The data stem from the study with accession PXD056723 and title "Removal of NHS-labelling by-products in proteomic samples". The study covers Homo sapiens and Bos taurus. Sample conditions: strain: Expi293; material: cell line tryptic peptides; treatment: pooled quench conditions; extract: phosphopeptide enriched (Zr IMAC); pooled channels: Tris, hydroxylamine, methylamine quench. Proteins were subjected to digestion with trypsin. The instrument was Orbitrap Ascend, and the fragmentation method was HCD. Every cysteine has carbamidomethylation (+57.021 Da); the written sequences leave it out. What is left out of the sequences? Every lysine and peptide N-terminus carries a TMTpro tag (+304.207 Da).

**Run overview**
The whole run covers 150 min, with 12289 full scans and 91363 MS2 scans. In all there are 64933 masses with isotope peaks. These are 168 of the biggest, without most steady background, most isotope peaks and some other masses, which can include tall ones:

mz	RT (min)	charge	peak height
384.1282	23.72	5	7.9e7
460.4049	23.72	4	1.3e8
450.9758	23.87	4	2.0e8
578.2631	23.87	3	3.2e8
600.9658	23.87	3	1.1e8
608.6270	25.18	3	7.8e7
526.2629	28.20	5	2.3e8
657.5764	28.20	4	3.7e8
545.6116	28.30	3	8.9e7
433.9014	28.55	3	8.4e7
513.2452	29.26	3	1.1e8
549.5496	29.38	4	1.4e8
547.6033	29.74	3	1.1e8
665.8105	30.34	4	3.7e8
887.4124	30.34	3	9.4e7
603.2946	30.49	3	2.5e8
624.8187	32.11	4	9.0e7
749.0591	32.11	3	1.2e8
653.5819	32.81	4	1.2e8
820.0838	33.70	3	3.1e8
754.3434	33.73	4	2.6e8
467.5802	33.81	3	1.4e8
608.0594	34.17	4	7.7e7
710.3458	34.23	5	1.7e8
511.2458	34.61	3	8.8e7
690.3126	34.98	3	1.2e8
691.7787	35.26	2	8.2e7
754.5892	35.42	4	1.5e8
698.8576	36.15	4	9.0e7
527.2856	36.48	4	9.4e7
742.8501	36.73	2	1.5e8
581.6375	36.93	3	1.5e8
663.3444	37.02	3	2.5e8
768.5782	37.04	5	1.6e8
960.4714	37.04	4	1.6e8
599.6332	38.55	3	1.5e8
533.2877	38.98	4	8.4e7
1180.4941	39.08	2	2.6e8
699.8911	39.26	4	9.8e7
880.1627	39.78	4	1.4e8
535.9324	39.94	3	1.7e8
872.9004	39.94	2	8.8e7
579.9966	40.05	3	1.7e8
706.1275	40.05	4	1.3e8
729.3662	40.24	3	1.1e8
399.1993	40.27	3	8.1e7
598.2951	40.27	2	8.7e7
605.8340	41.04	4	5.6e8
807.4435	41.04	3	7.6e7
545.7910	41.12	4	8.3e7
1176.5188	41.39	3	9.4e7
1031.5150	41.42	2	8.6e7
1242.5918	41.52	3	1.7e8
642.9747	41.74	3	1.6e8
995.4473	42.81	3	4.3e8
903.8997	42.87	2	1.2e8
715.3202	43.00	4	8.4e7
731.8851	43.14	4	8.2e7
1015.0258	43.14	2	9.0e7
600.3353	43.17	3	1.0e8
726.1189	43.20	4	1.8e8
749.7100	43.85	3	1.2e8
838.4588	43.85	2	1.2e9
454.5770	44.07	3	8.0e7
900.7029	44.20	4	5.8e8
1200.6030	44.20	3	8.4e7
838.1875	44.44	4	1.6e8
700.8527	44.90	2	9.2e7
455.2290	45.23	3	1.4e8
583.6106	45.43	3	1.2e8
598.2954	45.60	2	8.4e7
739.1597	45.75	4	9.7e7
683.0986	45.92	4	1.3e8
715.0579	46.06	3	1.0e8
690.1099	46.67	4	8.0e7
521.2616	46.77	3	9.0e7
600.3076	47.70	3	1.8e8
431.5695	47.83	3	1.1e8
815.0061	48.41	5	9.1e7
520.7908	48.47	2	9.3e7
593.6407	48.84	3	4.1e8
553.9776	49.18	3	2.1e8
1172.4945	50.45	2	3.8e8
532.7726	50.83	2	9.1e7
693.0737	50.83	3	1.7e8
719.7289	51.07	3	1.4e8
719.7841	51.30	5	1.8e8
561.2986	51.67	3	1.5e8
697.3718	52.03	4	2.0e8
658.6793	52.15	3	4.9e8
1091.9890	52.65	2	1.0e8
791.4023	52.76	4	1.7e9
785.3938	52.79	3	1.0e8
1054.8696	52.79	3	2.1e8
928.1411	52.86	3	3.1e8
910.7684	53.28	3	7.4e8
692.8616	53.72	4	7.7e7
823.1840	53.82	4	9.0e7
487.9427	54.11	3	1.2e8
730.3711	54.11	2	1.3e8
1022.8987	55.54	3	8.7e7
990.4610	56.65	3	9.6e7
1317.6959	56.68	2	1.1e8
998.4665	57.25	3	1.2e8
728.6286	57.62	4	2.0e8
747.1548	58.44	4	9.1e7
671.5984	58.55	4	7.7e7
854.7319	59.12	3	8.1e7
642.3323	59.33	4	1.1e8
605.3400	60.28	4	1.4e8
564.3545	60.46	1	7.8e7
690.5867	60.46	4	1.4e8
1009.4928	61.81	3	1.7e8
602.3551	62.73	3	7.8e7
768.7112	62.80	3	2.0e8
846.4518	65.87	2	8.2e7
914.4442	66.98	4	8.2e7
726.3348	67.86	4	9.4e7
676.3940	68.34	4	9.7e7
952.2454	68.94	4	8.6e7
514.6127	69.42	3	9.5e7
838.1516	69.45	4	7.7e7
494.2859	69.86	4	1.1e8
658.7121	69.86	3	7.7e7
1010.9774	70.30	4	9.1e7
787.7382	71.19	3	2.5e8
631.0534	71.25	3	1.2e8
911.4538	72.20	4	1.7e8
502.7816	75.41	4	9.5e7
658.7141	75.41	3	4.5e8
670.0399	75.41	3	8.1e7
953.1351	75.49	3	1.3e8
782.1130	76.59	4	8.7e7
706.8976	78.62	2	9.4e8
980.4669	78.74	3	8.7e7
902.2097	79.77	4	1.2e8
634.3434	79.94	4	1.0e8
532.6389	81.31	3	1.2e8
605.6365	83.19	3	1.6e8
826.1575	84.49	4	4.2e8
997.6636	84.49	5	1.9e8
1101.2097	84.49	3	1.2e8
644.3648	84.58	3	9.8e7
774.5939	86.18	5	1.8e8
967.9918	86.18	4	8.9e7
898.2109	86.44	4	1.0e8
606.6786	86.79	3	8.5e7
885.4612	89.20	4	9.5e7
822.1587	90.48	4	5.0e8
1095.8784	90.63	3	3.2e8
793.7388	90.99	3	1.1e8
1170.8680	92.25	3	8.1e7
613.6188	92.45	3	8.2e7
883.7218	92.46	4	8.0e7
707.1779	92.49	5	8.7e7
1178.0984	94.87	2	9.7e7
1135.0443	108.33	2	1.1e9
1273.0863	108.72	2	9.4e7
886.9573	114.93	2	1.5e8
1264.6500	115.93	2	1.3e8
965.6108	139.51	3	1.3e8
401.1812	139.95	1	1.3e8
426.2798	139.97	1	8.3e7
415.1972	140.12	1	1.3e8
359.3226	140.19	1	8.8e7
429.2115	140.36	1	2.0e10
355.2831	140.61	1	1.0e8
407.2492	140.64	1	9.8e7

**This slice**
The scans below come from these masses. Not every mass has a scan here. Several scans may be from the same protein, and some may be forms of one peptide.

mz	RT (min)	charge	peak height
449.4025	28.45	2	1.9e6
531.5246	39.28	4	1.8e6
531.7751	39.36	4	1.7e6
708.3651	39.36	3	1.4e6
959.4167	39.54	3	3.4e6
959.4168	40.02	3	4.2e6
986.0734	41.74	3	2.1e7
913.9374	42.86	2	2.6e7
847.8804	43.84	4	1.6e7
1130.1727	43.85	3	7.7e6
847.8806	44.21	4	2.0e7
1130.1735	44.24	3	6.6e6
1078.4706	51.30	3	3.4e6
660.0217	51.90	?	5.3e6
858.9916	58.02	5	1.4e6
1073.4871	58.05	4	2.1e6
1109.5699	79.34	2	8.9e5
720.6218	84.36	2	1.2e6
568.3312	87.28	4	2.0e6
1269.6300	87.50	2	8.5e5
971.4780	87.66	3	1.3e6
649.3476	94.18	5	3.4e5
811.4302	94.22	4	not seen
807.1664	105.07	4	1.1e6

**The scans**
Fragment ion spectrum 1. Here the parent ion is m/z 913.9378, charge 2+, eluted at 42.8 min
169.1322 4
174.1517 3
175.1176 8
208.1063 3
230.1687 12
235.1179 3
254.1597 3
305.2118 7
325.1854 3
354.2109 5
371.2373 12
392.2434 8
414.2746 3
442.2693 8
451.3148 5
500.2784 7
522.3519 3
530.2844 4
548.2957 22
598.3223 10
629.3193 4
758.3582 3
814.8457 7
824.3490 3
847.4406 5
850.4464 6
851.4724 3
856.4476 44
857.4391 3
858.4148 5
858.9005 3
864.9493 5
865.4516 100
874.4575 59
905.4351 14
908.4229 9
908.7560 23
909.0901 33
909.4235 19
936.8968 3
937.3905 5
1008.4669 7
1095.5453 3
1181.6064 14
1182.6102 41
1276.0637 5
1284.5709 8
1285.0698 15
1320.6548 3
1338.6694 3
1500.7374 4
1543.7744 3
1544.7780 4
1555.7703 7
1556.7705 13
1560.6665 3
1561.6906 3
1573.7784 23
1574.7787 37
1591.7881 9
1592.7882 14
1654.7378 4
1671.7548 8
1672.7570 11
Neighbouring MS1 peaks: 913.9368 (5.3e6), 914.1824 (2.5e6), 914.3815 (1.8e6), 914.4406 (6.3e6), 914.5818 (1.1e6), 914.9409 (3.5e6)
Identified fragments:
mz,ion
175.1176,y1
305.2118,tag ion
354.2109,y3-17
371.2373,y3
392.2434,b1
500.2784,y4
548.2957,b3-98
629.3193,y5
758.3582,y6
864.9493,p-98(2+)
1181.6064,y10
Plausible peptides:
1. SSS(ph)PVQVEEEPVR - favoured, 80%
2. SS(ph)SPVQVEEEPVR - outside chance, 10%
Source protein: Phosphatase and actin regulator 4 (PHACTR4, Q8IZ21)

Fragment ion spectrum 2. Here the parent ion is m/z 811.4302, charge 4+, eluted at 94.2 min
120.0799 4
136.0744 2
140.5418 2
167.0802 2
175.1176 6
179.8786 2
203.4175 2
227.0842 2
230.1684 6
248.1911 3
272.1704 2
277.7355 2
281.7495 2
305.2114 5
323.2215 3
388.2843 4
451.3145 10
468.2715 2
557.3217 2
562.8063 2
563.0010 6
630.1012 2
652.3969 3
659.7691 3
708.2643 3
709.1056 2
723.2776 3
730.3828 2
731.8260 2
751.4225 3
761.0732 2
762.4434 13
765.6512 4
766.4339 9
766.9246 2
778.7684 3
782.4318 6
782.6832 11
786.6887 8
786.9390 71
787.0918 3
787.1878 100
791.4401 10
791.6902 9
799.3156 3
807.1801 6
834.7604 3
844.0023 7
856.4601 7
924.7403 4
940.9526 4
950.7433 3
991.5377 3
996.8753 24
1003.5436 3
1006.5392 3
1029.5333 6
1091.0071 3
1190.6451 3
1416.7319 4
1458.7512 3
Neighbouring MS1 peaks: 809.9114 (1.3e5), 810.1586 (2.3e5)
Identified fragments:
mz,ion
120.0799,immonium F
136.0744,immonium Y
305.2114,tag ion
451.3145,y1
468.2715,b1
557.3217,b7(2+)
652.3969,b3
766.4339,b4
786.9390,p-98(4+)
787.1878,p-98(4+) iso1
807.1801,p-17(4+)
844.0023,y11-98(2+)
1190.6451,y16(2+)
1458.7512,b10
Plausible peptides:
1. YAINPHLTEDQRFPQLRLS(ph)QK - probable, 90%
Source protein: RNA-binding protein NOB1 (NOB1, Q9ULX3)

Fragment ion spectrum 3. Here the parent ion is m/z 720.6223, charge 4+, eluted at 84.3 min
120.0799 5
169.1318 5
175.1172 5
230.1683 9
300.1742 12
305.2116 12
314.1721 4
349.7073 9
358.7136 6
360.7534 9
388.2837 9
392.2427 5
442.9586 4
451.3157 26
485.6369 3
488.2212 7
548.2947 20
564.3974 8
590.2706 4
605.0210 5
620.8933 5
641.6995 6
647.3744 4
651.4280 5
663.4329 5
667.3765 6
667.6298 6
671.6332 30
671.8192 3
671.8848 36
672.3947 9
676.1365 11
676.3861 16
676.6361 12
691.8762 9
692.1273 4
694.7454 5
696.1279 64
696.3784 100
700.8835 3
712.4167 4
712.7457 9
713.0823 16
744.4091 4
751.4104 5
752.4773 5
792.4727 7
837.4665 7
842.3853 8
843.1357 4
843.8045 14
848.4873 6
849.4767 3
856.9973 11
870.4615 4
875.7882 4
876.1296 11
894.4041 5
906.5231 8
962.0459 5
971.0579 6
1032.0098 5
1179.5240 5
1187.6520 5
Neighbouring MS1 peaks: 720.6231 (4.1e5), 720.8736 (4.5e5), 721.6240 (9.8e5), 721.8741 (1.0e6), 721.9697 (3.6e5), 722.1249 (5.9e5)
Identified fragments:
mz,ion
305.2116,tag ion
360.7534,y3(2+)
392.2427,b1
451.3157,y1
548.2947,b3-98
663.4329,y9-98(2+)
696.1279,p-98(4+)
696.3784,p-98(4+) iso1
712.4167,y9(2+)
744.4091,b5-98
792.4727,y11-98(2+)
842.3853,b5
856.9973,y12-98(2+)
870.4615,y4-17
906.5231,y13-98(2+)
Plausible peptides:
1. SSS(ph)PVQVEEEPVRLAS(ph)LRK - favoured, 80%
2. SS(ph)SPVQVEEEPVRLAS(ph)LRK - outside chance, 20%
Source protein: Phosphatase and actin regulator 4 (PHACTR4, Q8IZ21)

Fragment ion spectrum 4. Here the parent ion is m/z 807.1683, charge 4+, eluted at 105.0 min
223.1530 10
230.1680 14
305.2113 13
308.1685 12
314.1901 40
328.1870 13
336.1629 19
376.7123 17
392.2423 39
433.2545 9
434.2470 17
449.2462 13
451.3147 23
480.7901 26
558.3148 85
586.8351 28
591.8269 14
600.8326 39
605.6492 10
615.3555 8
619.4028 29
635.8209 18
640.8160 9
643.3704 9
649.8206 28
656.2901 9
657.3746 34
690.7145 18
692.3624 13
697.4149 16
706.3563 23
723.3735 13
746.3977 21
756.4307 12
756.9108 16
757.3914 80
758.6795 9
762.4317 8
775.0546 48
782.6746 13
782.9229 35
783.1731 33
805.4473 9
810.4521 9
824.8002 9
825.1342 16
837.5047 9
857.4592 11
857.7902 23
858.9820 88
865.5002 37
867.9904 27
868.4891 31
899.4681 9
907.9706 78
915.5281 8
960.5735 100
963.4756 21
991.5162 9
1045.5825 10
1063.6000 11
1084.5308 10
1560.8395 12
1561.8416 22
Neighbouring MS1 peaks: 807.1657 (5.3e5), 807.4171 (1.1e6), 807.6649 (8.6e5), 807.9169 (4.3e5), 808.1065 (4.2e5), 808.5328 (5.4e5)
Identified fragments:
mz,ion
305.2113,tag ion
336.1629,PTH internal
392.2423,b1
449.2462,LPTH internal
451.3147,y1
480.7901,y6(2+)
558.3148,b3-98
600.8326,b9-98(2+)
605.6492,y13(3+)
619.4028,y3
640.8160,b9-18(2+)
649.8206,b9(2+)
656.2901,b3
657.3746,b10-98(2+)
697.4149,y10-98(2+)
706.3563,b10(2+)
746.3977,y10(2+)
782.6746,p-98(4+)
782.9229,p-98(4+) iso1
783.1731,p-98(4+) iso2
810.4521,y12-98(2+)
857.4592,y20(3+)
857.7902,y20(3+) iso1
858.9820,y13-98(2+)
865.5002,b6-98
907.9706,y13(2+)
915.5281,y14-98(2+)
960.5735,y6
963.4756,b6
1063.6000,b8-98
Plausible peptides:
1. SPS(ph)PPLPTHIPPEPPRT(ph)PPFPAK - secure, 98%
Source protein: Phosphatase and actin regulator 4 (PHACTR4, Q8IZ21)

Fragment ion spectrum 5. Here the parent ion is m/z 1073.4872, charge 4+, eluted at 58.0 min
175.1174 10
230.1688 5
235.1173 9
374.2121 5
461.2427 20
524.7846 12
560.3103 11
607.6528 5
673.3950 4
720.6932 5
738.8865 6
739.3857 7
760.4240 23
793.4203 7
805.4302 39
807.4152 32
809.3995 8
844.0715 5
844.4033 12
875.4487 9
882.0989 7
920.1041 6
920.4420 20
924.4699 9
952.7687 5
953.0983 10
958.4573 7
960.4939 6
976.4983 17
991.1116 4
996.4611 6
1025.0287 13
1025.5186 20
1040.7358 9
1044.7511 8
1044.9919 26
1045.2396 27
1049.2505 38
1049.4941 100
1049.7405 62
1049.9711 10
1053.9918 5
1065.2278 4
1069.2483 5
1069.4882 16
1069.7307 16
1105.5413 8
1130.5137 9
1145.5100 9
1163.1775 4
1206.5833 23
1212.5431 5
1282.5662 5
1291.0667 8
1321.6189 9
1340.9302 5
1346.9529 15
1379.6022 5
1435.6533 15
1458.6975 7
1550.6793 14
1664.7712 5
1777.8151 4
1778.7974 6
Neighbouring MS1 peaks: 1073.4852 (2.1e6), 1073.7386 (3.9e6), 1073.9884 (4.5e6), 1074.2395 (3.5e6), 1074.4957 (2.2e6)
Identified fragments:
mz,ion
175.1174,y1
374.2121,y3
461.2427,y4
524.7846,b8(2+)
560.3103,y5
673.3950,y6
738.8865,b12(2+)
739.3857,b12(2+) iso1
760.4240,y7
805.4302,b6
807.4152,b13(2+)
875.4487,y8
924.4699,b15(2+)
952.7687,b25(3+)
953.0983,b25(3+) iso1
976.4983,y9
1105.5413,y10
1206.5833,y11
1321.6189,y12
1435.6533,y13
1550.6793,y14
1777.8151,y16
Plausible peptides:
1. TGGIGDSRPPSFHPHAGGGS(ph)QENLDNDTETDSLVSAQR - secure, 99%
Source protein: Segment polarity protein dishevelled homolog DVL-3 (DVL3, Q92997)

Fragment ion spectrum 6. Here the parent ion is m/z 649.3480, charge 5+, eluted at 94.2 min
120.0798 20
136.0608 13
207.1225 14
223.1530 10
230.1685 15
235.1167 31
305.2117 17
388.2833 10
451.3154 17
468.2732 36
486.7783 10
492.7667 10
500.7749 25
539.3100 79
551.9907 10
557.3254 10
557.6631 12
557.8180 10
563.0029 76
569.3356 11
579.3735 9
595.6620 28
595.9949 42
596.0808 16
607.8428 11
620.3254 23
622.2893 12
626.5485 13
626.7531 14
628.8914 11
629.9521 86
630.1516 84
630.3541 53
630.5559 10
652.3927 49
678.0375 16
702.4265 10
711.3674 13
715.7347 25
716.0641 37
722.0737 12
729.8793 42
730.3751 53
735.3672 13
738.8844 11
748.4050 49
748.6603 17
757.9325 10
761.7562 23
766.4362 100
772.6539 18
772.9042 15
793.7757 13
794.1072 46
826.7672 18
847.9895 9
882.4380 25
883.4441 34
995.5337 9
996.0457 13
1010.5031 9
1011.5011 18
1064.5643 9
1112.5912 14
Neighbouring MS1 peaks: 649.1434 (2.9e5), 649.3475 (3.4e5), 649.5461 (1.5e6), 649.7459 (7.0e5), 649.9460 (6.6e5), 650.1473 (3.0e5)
The same neutral mass as scan 2, in a different charge state and at about the same time. Recurring here: scan 2's b1, b3, b4 and y1.
Identified fragments:
mz,ion
120.0798,immonium F
305.2117,tag ion
451.3154,y1
468.2732,b1
500.7749,b6(2+)
539.3100,b2
579.3735,y2
595.6620,y11(3+)
595.9949,y11(3+) iso1
607.8428,b8(2+)
652.3927,b3
729.8793,b10(2+)
730.3751,b10(2+) iso1
766.4362,b4
Plausible peptides:
1. YAINPHLTEDQRFPQLRLS(ph)QK - secure, 98%
Source protein: RNA-binding protein NOB1 (NOB1, Q9ULX3)

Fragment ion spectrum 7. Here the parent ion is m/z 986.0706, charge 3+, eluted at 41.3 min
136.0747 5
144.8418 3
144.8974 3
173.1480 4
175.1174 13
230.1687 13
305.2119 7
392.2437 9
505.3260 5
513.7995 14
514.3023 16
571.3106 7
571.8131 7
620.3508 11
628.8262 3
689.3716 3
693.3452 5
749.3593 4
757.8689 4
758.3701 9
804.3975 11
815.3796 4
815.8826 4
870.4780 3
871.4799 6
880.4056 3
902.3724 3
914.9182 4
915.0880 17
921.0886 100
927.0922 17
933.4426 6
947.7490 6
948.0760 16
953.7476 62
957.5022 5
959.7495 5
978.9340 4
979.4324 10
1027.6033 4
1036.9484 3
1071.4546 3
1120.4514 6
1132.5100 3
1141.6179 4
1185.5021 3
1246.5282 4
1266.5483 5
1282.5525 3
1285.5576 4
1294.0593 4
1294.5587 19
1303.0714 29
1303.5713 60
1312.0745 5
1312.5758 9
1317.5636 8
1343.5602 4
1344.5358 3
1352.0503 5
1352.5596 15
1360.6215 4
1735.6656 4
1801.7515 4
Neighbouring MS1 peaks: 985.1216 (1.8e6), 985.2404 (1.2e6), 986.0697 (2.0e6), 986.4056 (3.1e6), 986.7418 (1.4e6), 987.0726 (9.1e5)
Identified fragments:
mz,ion
136.0747,immonium Y
175.1174,y1
305.2119,tag ion
392.2437,b1
505.3260,b2
513.7995,y5(2+)
514.3023,y5(2+) iso1
571.3106,y6(2+)
571.8131,y6(2+) iso1
620.3508,b3
628.8262,y7(2+)
689.3716,b4-98
693.3452,y8(2+)
749.3593,y9-17(2+)
757.8689,y9(2+)
804.3975,b5-98
815.3796,y10(2+)
815.8826,y10(2+) iso1
902.3724,b5
933.4426,b6-98
978.9340,y13-98(2+)
1141.6179,y6
Plausible peptides:
1. SLDS(ph)DES(ph)EDEEDDYQQKR - secure, 99%
Source protein: 28 kDa heat- and acid-stable phosphoprotein (PDAP1, Q13442)

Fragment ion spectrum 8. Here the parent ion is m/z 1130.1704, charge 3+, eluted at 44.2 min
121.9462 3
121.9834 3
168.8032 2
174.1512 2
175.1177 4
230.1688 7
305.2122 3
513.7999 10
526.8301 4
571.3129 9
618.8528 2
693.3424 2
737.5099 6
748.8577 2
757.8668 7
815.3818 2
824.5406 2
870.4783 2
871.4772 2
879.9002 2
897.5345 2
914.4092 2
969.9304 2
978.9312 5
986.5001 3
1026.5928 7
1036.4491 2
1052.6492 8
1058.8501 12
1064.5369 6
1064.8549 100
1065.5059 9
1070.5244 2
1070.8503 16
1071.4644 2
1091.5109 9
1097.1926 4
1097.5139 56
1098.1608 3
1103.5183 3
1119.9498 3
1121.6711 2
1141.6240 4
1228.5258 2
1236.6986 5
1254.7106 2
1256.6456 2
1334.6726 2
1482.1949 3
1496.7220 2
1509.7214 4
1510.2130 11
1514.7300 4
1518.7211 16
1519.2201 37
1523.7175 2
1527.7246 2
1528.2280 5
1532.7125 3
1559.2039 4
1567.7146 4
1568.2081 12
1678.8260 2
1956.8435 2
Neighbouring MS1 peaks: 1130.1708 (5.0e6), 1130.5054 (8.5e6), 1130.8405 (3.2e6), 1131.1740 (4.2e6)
Relative to scan 7, this peptide measures about 432.30 Da heavier. Shared peaks include scan 7's y1, y5(2+), y6, y6(2+), y8(2+), y9(2+) and y10(2+). Shifted by that mass: that scan's b1 to 824.5406 (b2 here), b3 to 1052.6492 (b4 here), b5 to 1334.6726 (b6 here).
Identified fragments:
mz,ion
175.1177,y1
305.2122,tag ion
513.7999,y5(2+)
526.8301,b4(2+)
571.3129,y6(2+)
618.8528,b6-98(2+)
693.3424,y8(2+)
737.5099,b1
748.8577,y9-18(2+)
757.8668,y9(2+)
815.3818,y10(2+)
824.5406,b2
879.9002,y11(2+)
914.4092,y12-98(2+)
978.9312,y13-98(2+)
1026.5928,y5
1036.4491,y14-98(2+)
1052.6492,b4
1097.5139,p-98(3+)
1119.9498,y15-98(2+)
1121.6711,b5-98
1141.6240,y6
1236.6986,b6-98
1256.6456,y7
1334.6726,b6
1496.7220,y9-18
1514.7300,y9
1956.8435,y13-98
Plausible peptides:
1. KSLDS(ph)DES(ph)EDEEDDYQQKR - secure, 99%
Source protein: 28 kDa heat- and acid-stable phosphoprotein (PDAP1, Q13442)

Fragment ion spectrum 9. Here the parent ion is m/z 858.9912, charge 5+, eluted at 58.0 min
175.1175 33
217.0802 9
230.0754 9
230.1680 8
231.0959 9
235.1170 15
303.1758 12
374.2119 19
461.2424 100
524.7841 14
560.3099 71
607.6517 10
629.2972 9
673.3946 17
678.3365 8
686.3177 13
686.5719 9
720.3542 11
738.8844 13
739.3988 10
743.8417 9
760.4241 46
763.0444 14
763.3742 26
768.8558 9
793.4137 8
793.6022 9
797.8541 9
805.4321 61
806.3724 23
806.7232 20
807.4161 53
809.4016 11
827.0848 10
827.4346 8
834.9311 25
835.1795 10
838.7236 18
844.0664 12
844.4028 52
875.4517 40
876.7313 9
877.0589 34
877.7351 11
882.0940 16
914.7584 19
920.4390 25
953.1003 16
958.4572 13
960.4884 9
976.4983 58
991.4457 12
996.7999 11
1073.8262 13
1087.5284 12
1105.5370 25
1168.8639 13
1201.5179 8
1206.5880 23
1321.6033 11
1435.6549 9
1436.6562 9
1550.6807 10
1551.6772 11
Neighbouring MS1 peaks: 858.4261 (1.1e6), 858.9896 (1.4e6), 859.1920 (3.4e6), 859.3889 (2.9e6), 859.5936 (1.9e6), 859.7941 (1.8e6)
The same neutral mass as scan 5, in a different charge state and at about the same time. Shared peaks include that scan's y7, y8, y9, y10, y11, y12, y13 and y14.
Identified fragments:
mz,ion
175.1175,y1
217.0802,DT internal
230.0754,DN internal
231.0959,TE internal
235.1170,HP internal
303.1758,y2
374.2119,y3
461.2424,y4
524.7841,b8(2+)
560.3099,y5
673.3946,y6
678.3365,b18(3+)
738.8844,b12(2+)
760.4241,y7
805.4321,b6
807.4161,b13(2+)
875.4517,y8
876.7313,b23(3+)
976.4983,y9
1087.5284,y10-18
1105.5370,y10
1206.5880,y11
1321.6033,y12
1435.6549,y13
1436.6562,y13 iso1
1550.6807,y14
1551.6772,y14 iso1
Plausible peptides:
1. TGGIGDSRPPSFHPHAGGGS(ph)QENLDNDTETDSLVSAQR - secure, 98%
Source protein: Segment polarity protein dishevelled homolog DVL-3 (DVL3, Q92997)

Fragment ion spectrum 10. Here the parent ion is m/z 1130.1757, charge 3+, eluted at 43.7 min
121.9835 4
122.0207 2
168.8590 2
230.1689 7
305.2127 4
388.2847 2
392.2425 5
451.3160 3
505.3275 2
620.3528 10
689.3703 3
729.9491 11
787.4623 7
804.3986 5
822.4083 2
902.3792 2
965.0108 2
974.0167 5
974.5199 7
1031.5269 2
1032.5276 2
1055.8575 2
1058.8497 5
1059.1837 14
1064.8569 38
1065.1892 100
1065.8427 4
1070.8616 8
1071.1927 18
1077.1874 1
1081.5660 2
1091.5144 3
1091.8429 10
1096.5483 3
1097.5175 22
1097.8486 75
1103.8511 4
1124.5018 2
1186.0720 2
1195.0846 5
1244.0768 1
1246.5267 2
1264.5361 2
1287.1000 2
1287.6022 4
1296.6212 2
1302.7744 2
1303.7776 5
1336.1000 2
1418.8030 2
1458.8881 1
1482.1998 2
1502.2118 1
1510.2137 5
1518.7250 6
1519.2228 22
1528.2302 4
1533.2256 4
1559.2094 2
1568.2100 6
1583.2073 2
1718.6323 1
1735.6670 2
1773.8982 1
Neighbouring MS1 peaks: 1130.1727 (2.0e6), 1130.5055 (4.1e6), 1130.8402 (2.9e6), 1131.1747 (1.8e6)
Against scan 7, this peptide measures about 432.32 Da heavier. The peaks in common include that scan's b1, b2, b3 and b5. Moved by the same mass, divided by the ion's charge: that scan's y5(2+) to 729.9491 (y6(2+) here), y6(2+) to 787.4623 (y7(2+) here), y9(2+) to 974.0167 (y10(2+) here), y10(2+) to 1031.5269 (y11(2+) here).
Identified fragments:
mz,ion
305.2127,tag ion
392.2425,b1
451.3160,y1
505.3275,b2
620.3528,b3
689.3703,b4-98
729.9491,y6(2+)
787.4623,y7(2+)
804.3986,b5-98
902.3792,b5
965.0108,y10-18(2+)
974.0167,y10(2+)
974.5199,y10(2+) iso1
1031.5269,y11(2+)
1097.5175,p-98(3+)
1097.8486,p-98(3+) iso1
1124.5018,p-17(3+)
1195.0846,y14-98(2+)
1244.0768,y14(2+)
1336.1000,y16-98(2+)
1458.8881,y6
Plausible peptides:
1. SLDS(ph)DES(ph)EDEEDDYQQKRK - secure, 99%
Source protein: 28 kDa heat- and acid-stable phosphoprotein (PDAP1, Q13442)

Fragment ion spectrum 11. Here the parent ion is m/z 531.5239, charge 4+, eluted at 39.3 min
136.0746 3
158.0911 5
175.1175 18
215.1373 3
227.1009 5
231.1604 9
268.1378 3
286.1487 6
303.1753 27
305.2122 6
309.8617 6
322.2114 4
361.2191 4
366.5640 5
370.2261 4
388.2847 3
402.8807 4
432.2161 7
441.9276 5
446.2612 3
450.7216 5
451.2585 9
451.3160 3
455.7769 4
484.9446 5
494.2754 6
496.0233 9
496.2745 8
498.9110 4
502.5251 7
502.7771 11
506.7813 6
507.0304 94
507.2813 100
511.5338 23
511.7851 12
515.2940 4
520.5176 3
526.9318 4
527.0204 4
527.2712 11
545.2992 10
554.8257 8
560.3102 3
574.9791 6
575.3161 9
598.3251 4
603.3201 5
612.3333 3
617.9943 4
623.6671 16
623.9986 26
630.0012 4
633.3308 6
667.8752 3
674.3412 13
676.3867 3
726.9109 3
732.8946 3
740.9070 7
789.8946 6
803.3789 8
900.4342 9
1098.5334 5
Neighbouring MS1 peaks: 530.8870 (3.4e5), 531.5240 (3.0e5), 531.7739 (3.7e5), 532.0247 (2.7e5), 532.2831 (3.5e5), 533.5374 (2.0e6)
Identified fragments:
mz,ion
158.0911,y1-17
175.1175,y1
227.1009,PE internal
231.1604,b1(2+)
286.1487,y2-17
303.1753,y2
305.2122,tag ion
322.2114,b3-98(2+)
432.2161,y3
450.7216,y7(2+)
507.0304,p-98(4+)
507.2813,p-98(4+) iso1
526.9318,b10(3+)
527.0204,p-18(4+)
527.2712,p-17(4+)
545.2992,y4
603.3201,b7-18(2+)
612.3333,b7(2+)
674.3412,y5
676.3867,b9-98(2+)
740.9070,b10-98(2+)
789.8946,b10(2+)
803.3789,y6
900.4342,y7
1098.5334,y9
Plausible peptides:
1. RLS(ph)QRPTPEELEQR - secure, 98%
Source protein: Phosphatase and actin regulator 4 (PHACTR4, Q8IZ21)

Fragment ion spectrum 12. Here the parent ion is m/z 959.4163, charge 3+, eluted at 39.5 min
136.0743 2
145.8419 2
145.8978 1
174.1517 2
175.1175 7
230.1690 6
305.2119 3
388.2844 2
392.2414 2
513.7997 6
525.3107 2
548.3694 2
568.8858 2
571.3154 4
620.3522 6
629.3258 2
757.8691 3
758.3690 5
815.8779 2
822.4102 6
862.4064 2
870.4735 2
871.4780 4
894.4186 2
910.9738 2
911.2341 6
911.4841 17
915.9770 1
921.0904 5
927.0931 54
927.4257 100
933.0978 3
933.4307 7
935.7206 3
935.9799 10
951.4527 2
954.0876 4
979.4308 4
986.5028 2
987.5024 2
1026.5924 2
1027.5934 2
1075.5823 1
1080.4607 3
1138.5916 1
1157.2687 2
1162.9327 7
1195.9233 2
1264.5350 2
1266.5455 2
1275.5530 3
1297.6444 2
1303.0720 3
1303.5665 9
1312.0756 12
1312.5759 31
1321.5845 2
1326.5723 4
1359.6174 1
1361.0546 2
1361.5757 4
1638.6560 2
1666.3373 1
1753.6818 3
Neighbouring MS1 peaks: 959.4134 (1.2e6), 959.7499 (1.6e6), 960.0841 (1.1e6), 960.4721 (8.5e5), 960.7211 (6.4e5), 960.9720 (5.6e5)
Against scan 7, this peptide measures about 79.96 Da lighter. Recurring here: that scan's b1, b3, y1, y5(2+), y6(2+) and y9(2+). Shifted by that mass: that scan's b5 to 822.4102.
Identified fragments:
mz,ion
136.0743,immonium Y
175.1175,y1
305.2119,tag ion
392.2414,b1
513.7997,y5(2+)
571.3154,y6(2+)
620.3522,b3
757.8691,y9(2+)
822.4102,b5
951.4527,b6
1026.5924,y5
1027.5934,y5 iso1
1264.5350,b9-98
Plausible peptides:
1. SLDSDES(ph)EDEEDDYQQKR - probable, 90%
Source protein: 28 kDa heat- and acid-stable phosphoprotein (PDAP1, Q13442)

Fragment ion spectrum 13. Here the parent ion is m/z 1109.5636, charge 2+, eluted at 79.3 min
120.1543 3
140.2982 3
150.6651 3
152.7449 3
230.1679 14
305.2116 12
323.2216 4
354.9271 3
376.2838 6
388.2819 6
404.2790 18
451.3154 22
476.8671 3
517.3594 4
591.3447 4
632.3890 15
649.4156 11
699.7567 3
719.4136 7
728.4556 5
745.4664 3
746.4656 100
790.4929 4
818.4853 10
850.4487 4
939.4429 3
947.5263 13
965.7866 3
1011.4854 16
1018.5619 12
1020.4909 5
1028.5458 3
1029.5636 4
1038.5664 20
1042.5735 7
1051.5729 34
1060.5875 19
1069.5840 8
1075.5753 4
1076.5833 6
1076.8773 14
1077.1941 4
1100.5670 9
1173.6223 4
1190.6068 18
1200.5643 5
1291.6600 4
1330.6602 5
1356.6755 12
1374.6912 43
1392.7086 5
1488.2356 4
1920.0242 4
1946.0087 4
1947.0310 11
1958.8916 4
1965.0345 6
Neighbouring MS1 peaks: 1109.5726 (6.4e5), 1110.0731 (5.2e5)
Identified fragments:
mz,ion
305.2116,tag ion
376.2838,a1
404.2790,b1
451.3154,y1
517.3594,b2
632.3890,b3
649.4156,y3
719.4136,b4
728.4556,y4-18
746.4656,y4
790.4929,a5
818.4853,b5
947.5263,b6
1011.4854,y6-17
1018.5619,b7
1060.5875,p-98(2+)
1075.5753,b8
1100.5670,p-18(2+)
1173.6223,y9-98
1190.6068,b9
1200.5643,y8
1291.6600,b10
1374.6912,b11-98
Plausible peptides:
1. VLDSVEAGDTT(ph)PPTK - secure, 98%
Source protein: Phosphatase and actin regulator 4 (PHACTR4, Q8IZ21)

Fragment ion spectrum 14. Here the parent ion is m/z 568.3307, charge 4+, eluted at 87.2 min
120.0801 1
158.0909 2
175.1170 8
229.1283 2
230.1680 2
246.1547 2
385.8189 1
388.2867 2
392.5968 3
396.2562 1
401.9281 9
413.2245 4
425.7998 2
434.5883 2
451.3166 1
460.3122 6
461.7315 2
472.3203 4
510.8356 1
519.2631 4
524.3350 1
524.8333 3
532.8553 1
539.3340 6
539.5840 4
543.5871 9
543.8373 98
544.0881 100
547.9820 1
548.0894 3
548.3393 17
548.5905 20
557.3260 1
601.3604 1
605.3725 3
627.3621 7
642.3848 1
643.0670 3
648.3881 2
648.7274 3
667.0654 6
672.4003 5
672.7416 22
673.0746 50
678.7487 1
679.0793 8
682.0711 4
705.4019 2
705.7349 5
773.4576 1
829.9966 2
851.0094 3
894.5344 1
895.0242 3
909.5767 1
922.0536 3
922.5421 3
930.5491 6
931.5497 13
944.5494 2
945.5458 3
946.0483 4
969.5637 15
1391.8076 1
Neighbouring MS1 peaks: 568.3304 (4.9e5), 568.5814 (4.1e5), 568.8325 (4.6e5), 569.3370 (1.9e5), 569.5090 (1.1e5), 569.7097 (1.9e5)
Identified fragments:
mz,ion
158.0909,y1-17
175.1170,y1
229.1283,y2-17
246.1547,y2
425.7998,b2(2+)
434.5883,b5(3+)
460.3122,b3-98(2+)
472.3203,y4
524.3350,b4-98(2+)
543.8373,p-98(4+)
544.0881,p-98(4+) iso1
557.3260,b9(3+)
601.3604,y5
627.3621,y11(2+)
672.4003,y6
851.0094,b10-98(2+)
969.5637,y9
Plausible peptides:
1. KLS(ph)QRPTVAELLAR - secure, 99%
Source protein: Phosphatase and actin regulator 4 (PHACTR4, Q8IZ21)

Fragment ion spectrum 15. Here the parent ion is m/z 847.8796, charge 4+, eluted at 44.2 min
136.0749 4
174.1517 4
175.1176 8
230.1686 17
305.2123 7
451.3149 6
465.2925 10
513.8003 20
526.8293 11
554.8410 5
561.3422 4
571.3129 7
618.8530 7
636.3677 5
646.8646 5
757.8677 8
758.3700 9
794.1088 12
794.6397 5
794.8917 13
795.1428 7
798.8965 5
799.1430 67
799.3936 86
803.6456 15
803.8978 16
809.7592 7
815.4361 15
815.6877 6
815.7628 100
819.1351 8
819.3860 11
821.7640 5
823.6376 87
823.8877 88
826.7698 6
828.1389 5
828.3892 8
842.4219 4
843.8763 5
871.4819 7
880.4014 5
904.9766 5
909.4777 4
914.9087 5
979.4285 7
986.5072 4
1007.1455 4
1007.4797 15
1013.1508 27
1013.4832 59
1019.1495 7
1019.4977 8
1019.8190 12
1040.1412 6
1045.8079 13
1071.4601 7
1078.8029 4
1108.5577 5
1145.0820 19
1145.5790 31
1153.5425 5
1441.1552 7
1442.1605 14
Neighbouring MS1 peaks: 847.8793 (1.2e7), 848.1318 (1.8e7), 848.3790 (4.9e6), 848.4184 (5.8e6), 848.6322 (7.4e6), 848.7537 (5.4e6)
The same neutral mass as scan 8, at another charge and at about the same time. Shared peaks include that scan's b4(2+), y1, y5(2+), y6(2+) and y9(2+).
Identified fragments:
mz,ion
136.0749,immonium Y
175.1176,y1
305.2123,tag ion
513.8003,y5(2+)
526.8293,b4(2+)
561.3422,b5-98(2+)
571.3129,y6(2+)
618.8530,b6-98(2+)
757.8677,y9(2+)
758.3700,y9(2+) iso1
Plausible peptides:
1. KSLDS(ph)DES(ph)EDEEDDYQQKR - probable, 85%
2. KS(ph)LDSDES(ph)EDEEDDYQQKR - outside chance, 5%
Source protein: 28 kDa heat- and acid-stable phosphoprotein (PDAP1, Q13442)

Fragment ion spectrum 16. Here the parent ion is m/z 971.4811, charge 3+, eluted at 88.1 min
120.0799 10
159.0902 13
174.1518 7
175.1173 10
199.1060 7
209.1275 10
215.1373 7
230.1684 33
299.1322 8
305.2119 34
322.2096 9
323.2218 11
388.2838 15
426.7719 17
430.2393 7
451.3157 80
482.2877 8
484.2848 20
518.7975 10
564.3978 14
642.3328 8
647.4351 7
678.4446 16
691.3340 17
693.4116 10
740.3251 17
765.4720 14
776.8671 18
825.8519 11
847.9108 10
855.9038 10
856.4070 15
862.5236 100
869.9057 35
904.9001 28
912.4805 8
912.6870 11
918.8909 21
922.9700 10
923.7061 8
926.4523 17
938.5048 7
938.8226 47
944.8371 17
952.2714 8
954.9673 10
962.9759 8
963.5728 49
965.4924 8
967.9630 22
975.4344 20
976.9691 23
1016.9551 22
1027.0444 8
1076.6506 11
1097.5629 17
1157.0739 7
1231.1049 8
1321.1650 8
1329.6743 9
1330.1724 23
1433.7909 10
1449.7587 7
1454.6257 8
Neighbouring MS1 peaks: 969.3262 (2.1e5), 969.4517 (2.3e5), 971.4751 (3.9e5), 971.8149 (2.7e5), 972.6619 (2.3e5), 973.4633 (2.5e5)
Identified fragments:
mz,ion
159.0902,immonium W
199.1060,TP internal
215.1373,IT internal
299.1322,PSN internal
305.2119,tag ion
426.7719,b2(2+)
451.3157,y1
482.2877,y6(2+)
484.2848,b3(2+)
518.7975,b4-98(2+)
564.3978,y2
678.4446,y3
691.3340,b7-98(2+)
740.3251,b7(2+)
765.4720,y4
776.8671,b10-98(2+)
825.8519,b10(2+)
862.5236,y5
869.9057,b11-98(2+)
918.8909,b11(2+)
926.4523,b12-98(2+)
938.8226,p-98(3+)
963.5728,y6
975.4344,b12(2+)
976.9691,b13-98(2+)
1016.9551,b13-18(2+)
1076.6506,y7
1433.7909,y11
Plausible peptides:
1. KDDS(ph)DDDGGGWITPSNIK - secure, 99%
Source protein: RNA-binding protein NOB1 (NOB1, Q9ULX3)

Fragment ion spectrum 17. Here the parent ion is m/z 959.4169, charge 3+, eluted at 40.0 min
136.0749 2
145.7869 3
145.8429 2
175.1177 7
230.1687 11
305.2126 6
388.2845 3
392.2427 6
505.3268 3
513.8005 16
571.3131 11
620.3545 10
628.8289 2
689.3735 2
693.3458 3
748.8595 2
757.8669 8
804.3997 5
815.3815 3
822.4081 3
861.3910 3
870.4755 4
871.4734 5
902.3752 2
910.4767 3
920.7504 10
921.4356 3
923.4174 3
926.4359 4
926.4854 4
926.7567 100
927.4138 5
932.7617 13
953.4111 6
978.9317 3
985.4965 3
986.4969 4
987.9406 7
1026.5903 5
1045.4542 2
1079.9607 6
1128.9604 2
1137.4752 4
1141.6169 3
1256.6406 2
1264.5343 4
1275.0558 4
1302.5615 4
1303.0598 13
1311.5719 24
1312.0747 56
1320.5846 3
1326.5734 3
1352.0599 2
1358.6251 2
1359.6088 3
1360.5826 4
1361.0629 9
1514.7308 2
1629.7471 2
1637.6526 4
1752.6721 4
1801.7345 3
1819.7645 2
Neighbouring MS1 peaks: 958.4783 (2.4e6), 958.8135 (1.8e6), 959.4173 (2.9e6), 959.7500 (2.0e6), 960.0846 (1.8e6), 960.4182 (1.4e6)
The same precursor as scan 12 and at about the same time. A modification may sit on another residue here, which would move the fragments between the two sites. The peaks in common include that scan's b1, b3, y1, y5, y5(2+), y6(2+) and y9(2+).
Identified fragments:
mz,ion
136.0749,immonium Y
175.1177,y1
305.2126,tag ion
392.2427,b1
505.3268,b2
513.8005,y5(2+)
571.3131,y6(2+)
620.3545,b3
628.8289,y7(2+)
689.3735,b4-98
693.3458,y8(2+)
748.8595,y9-18(2+)
757.8669,y9(2+)
804.3997,b5-98
815.3815,y10(2+)
902.3752,b5
923.4174,y12(2+)
926.7567,p-98(3+)
953.4111,p-18(3+)
978.9317,y13-18(2+)
987.9406,y13(2+)
1026.5903,y5
1045.4542,y14(2+)
1079.9607,y15-98(2+)
1128.9604,y15(2+)
1137.4752,y16-98(2+)
1141.6169,y6
1256.6406,y7
1264.5343,b9-98
1514.7308,y9
1629.7471,y10
1637.6526,b12-98
1752.6721,b13-98
Plausible peptides:
1. SLDS(ph)DESEDEEDDYQQKR - secure, 98%
Source protein: 28 kDa heat- and acid-stable phosphoprotein (PDAP1, Q13442)

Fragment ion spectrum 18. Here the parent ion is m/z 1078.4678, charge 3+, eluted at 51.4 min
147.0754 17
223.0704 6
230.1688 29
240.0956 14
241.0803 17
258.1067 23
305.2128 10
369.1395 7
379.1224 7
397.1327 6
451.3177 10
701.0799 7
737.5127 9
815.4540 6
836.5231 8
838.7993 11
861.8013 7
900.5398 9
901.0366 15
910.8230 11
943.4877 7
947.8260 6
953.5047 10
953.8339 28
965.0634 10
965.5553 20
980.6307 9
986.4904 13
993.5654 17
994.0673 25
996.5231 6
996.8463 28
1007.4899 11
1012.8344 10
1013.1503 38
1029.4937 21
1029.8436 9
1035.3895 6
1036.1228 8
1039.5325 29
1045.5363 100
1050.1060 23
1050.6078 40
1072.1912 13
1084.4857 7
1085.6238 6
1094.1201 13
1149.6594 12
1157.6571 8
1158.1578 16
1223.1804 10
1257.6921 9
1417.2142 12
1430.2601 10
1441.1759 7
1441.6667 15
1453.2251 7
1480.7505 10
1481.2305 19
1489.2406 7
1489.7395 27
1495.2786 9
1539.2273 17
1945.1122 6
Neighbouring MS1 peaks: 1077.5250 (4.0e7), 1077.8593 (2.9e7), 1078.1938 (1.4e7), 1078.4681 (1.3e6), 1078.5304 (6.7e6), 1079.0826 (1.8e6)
Identified fragments: -
Plausible peptides: unknown

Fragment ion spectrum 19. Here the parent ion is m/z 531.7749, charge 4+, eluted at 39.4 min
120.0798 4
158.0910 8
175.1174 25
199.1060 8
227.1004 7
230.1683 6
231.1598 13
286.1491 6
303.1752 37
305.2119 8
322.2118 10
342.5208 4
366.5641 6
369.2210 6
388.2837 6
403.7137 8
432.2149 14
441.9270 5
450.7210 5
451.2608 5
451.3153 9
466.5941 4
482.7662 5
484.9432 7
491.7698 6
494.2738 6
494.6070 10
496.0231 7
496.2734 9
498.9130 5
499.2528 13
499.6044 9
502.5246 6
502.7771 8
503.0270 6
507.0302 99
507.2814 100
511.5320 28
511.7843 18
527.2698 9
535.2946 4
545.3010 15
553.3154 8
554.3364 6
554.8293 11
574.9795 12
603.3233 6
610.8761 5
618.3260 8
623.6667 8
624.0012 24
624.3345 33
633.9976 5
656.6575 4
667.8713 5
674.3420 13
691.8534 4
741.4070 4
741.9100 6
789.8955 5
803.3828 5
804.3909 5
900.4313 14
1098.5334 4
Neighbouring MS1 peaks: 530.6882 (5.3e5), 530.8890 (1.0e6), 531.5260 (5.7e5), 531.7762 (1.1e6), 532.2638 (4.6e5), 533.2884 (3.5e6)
Identified fragments:
mz,ion
158.0910,y1-17
175.1174,y1
231.1598,b1(2+)
286.1491,y2-17
303.1752,y2
305.2119,tag ion
322.2118,b3-98(2+)
342.5208,b5(3+)
432.2149,y3
450.7210,y7(2+)
507.0302,p-98(4+)
507.2814,p-98(4+) iso1
527.2698,p-17(4+)
545.3010,y4
603.3233,b7-18(2+)
674.3420,y5
691.8534,y11(2+)
789.8955,b10(2+)
803.3828,y6
804.3909,y6 iso1
900.4313,y7
1098.5334,y9
Plausible peptides:
1. RLS(ph)QRPTPEELEQR picked at isotope +1 - probable, 95%
Source protein: Phosphatase and actin regulator 4 (PHACTR4, Q8IZ21)

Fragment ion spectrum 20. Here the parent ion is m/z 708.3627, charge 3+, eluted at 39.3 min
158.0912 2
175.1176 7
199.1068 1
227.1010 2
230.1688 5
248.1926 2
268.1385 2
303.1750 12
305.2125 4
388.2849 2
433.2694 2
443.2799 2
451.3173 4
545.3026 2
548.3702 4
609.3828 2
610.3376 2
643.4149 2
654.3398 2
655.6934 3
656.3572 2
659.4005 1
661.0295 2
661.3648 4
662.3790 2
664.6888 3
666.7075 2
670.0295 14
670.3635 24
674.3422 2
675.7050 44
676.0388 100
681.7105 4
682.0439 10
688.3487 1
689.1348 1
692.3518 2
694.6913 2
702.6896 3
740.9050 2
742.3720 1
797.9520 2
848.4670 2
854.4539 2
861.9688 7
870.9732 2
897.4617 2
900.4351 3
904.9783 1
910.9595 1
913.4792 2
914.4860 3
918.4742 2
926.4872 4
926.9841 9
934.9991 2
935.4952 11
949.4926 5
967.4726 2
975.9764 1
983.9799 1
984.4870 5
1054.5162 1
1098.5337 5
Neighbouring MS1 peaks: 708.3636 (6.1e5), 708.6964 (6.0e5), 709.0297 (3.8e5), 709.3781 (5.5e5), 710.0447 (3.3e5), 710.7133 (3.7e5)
Same neutral mass as scan 11, in a different charge state and at about the same time. Shared peaks include scan 11's y1, y2, y4, y5, y7 and y9.
Identified fragments:
mz,ion
158.0912,y1-17
175.1176,y1
303.1750,y2
305.2125,tag ion
545.3026,y4
643.4149,b3-98
674.3422,y5
675.7050,p-98(3+)
676.0388,p-98(3+) iso1
702.6896,p-17(3+)
740.9050,b10-98(2+)
861.9688,b12-98(2+)
900.4351,y7
910.9595,b12(2+)
1098.5337,y9
Plausible peptides:
1. RLS(ph)QRPTPEELEQR - secure, 98%
Source protein: Phosphatase and actin regulator 4 (PHACTR4, Q8IZ21)

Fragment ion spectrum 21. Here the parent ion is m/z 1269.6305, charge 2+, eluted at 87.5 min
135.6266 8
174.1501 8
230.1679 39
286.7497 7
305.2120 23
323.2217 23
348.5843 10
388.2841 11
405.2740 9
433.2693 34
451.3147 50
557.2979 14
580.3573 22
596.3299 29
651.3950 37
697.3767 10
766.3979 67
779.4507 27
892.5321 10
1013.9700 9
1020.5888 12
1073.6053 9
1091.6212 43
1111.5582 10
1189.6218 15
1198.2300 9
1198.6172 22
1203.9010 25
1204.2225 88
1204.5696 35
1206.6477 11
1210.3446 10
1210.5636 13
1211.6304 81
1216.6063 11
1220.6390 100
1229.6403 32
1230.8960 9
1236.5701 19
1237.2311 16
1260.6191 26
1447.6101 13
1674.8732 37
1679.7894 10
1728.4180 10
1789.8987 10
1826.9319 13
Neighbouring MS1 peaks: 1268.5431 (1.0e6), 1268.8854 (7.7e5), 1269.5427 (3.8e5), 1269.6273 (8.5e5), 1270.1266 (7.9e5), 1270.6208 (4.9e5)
Identified fragments:
mz,ion
305.2120,tag ion
405.2740,a1
433.2693,b1
451.3147,y1
580.3573,y2
596.3299,b2
651.3950,y3
697.3767,b3
766.3979,b4-98
779.4507,y4
892.5321,y5
1020.5888,y6
1073.6053,y7-18
1091.6212,y7
1189.6218,y8-17
1206.6477,y8
1220.6390,p-98(2+)
1260.6191,p-18(2+)
1447.6101,b9
1674.8732,y12
Plausible peptides:
1. QYTS(ph)PEEIDAQLQAEK - secure, 99%
Source protein: 28 kDa heat- and acid-stable phosphoprotein (PDAP1, Q13442)

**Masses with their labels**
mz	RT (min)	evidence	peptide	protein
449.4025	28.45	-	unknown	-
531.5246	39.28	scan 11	RLS(ph)QRPTPEELEQR	PHACTR4
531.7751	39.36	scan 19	RLS(ph)QRPTPEELEQR picked at isotope +1	PHACTR4
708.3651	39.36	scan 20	RLS(ph)QRPTPEELEQR	PHACTR4
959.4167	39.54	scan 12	SLDSDES(ph)EDEEDDYQQKR	PDAP1
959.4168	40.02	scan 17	SLDS(ph)DESEDEEDDYQQKR	PDAP1
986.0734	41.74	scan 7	SLDS(ph)DES(ph)EDEEDDYQQKR	PDAP1
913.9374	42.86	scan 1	SSS(ph)PVQVEEEPVR (site uncertain)	PHACTR4
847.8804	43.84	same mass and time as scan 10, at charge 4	SLDS(ph)DES(ph)EDEEDDYQQKRK	PDAP1
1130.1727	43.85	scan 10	SLDS(ph)DES(ph)EDEEDDYQQKRK	PDAP1
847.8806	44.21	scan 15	KSLDS(ph)DES(ph)EDEEDDYQQKR (site uncertain)	PDAP1
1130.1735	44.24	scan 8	KSLDS(ph)DES(ph)EDEEDDYQQKR	PDAP1
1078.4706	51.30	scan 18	unknown	-
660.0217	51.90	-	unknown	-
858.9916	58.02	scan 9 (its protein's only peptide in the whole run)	TGGIGDSRPPSFHPHAGGGS(ph)QENLDNDTETDSLVSAQR	DVL3 (rests on one peptide)
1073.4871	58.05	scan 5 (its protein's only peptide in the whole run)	TGGIGDSRPPSFHPHAGGGS(ph)QENLDNDTETDSLVSAQR	DVL3 (rests on one peptide)
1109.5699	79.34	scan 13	VLDSVEAGDTT(ph)PPTK	PHACTR4
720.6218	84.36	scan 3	SSS(ph)PVQVEEEPVRLAS(ph)LRK (site uncertain)	PHACTR4
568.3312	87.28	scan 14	KLS(ph)QRPTVAELLAR	PHACTR4
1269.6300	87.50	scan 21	QYTS(ph)PEEIDAQLQAEK	PDAP1
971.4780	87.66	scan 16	KDDS(ph)DDDGGGWITPSNIK	NOB1
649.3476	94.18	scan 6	YAINPHLTEDQRFPQLRLS(ph)QK	NOB1
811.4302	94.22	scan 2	YAINPHLTEDQRFPQLRLS(ph)QK	NOB1
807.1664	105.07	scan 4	SPS(ph)PPLPTHIPPEPPRT(ph)PPFPAK	PHACTR4

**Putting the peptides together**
- Scans 1, 3, 4, 11, 13, 14, 19 and 20: 6 peptides of Phosphatase and actin regulator 4 (PHACTR4, Q8IZ21). These scans cover residues 18-32, 116-134, 342-364, 588-601 and 626-639 of its 702 residues.
- Scans 2, 6 and 16: 2 peptides of RNA-binding protein NOB1 (NOB1, Q9ULX3). These scans cover residues 198-215 and 334-354 of its 412 residues.
- Scans 7, 8, 10, 12, 15, 17 and 21: 4 peptides of 28 kDa heat- and acid-stable phosphoprotein (PDAP1, Q13442). These scans cover residues 16-31 and 56-75 of its 181 residues.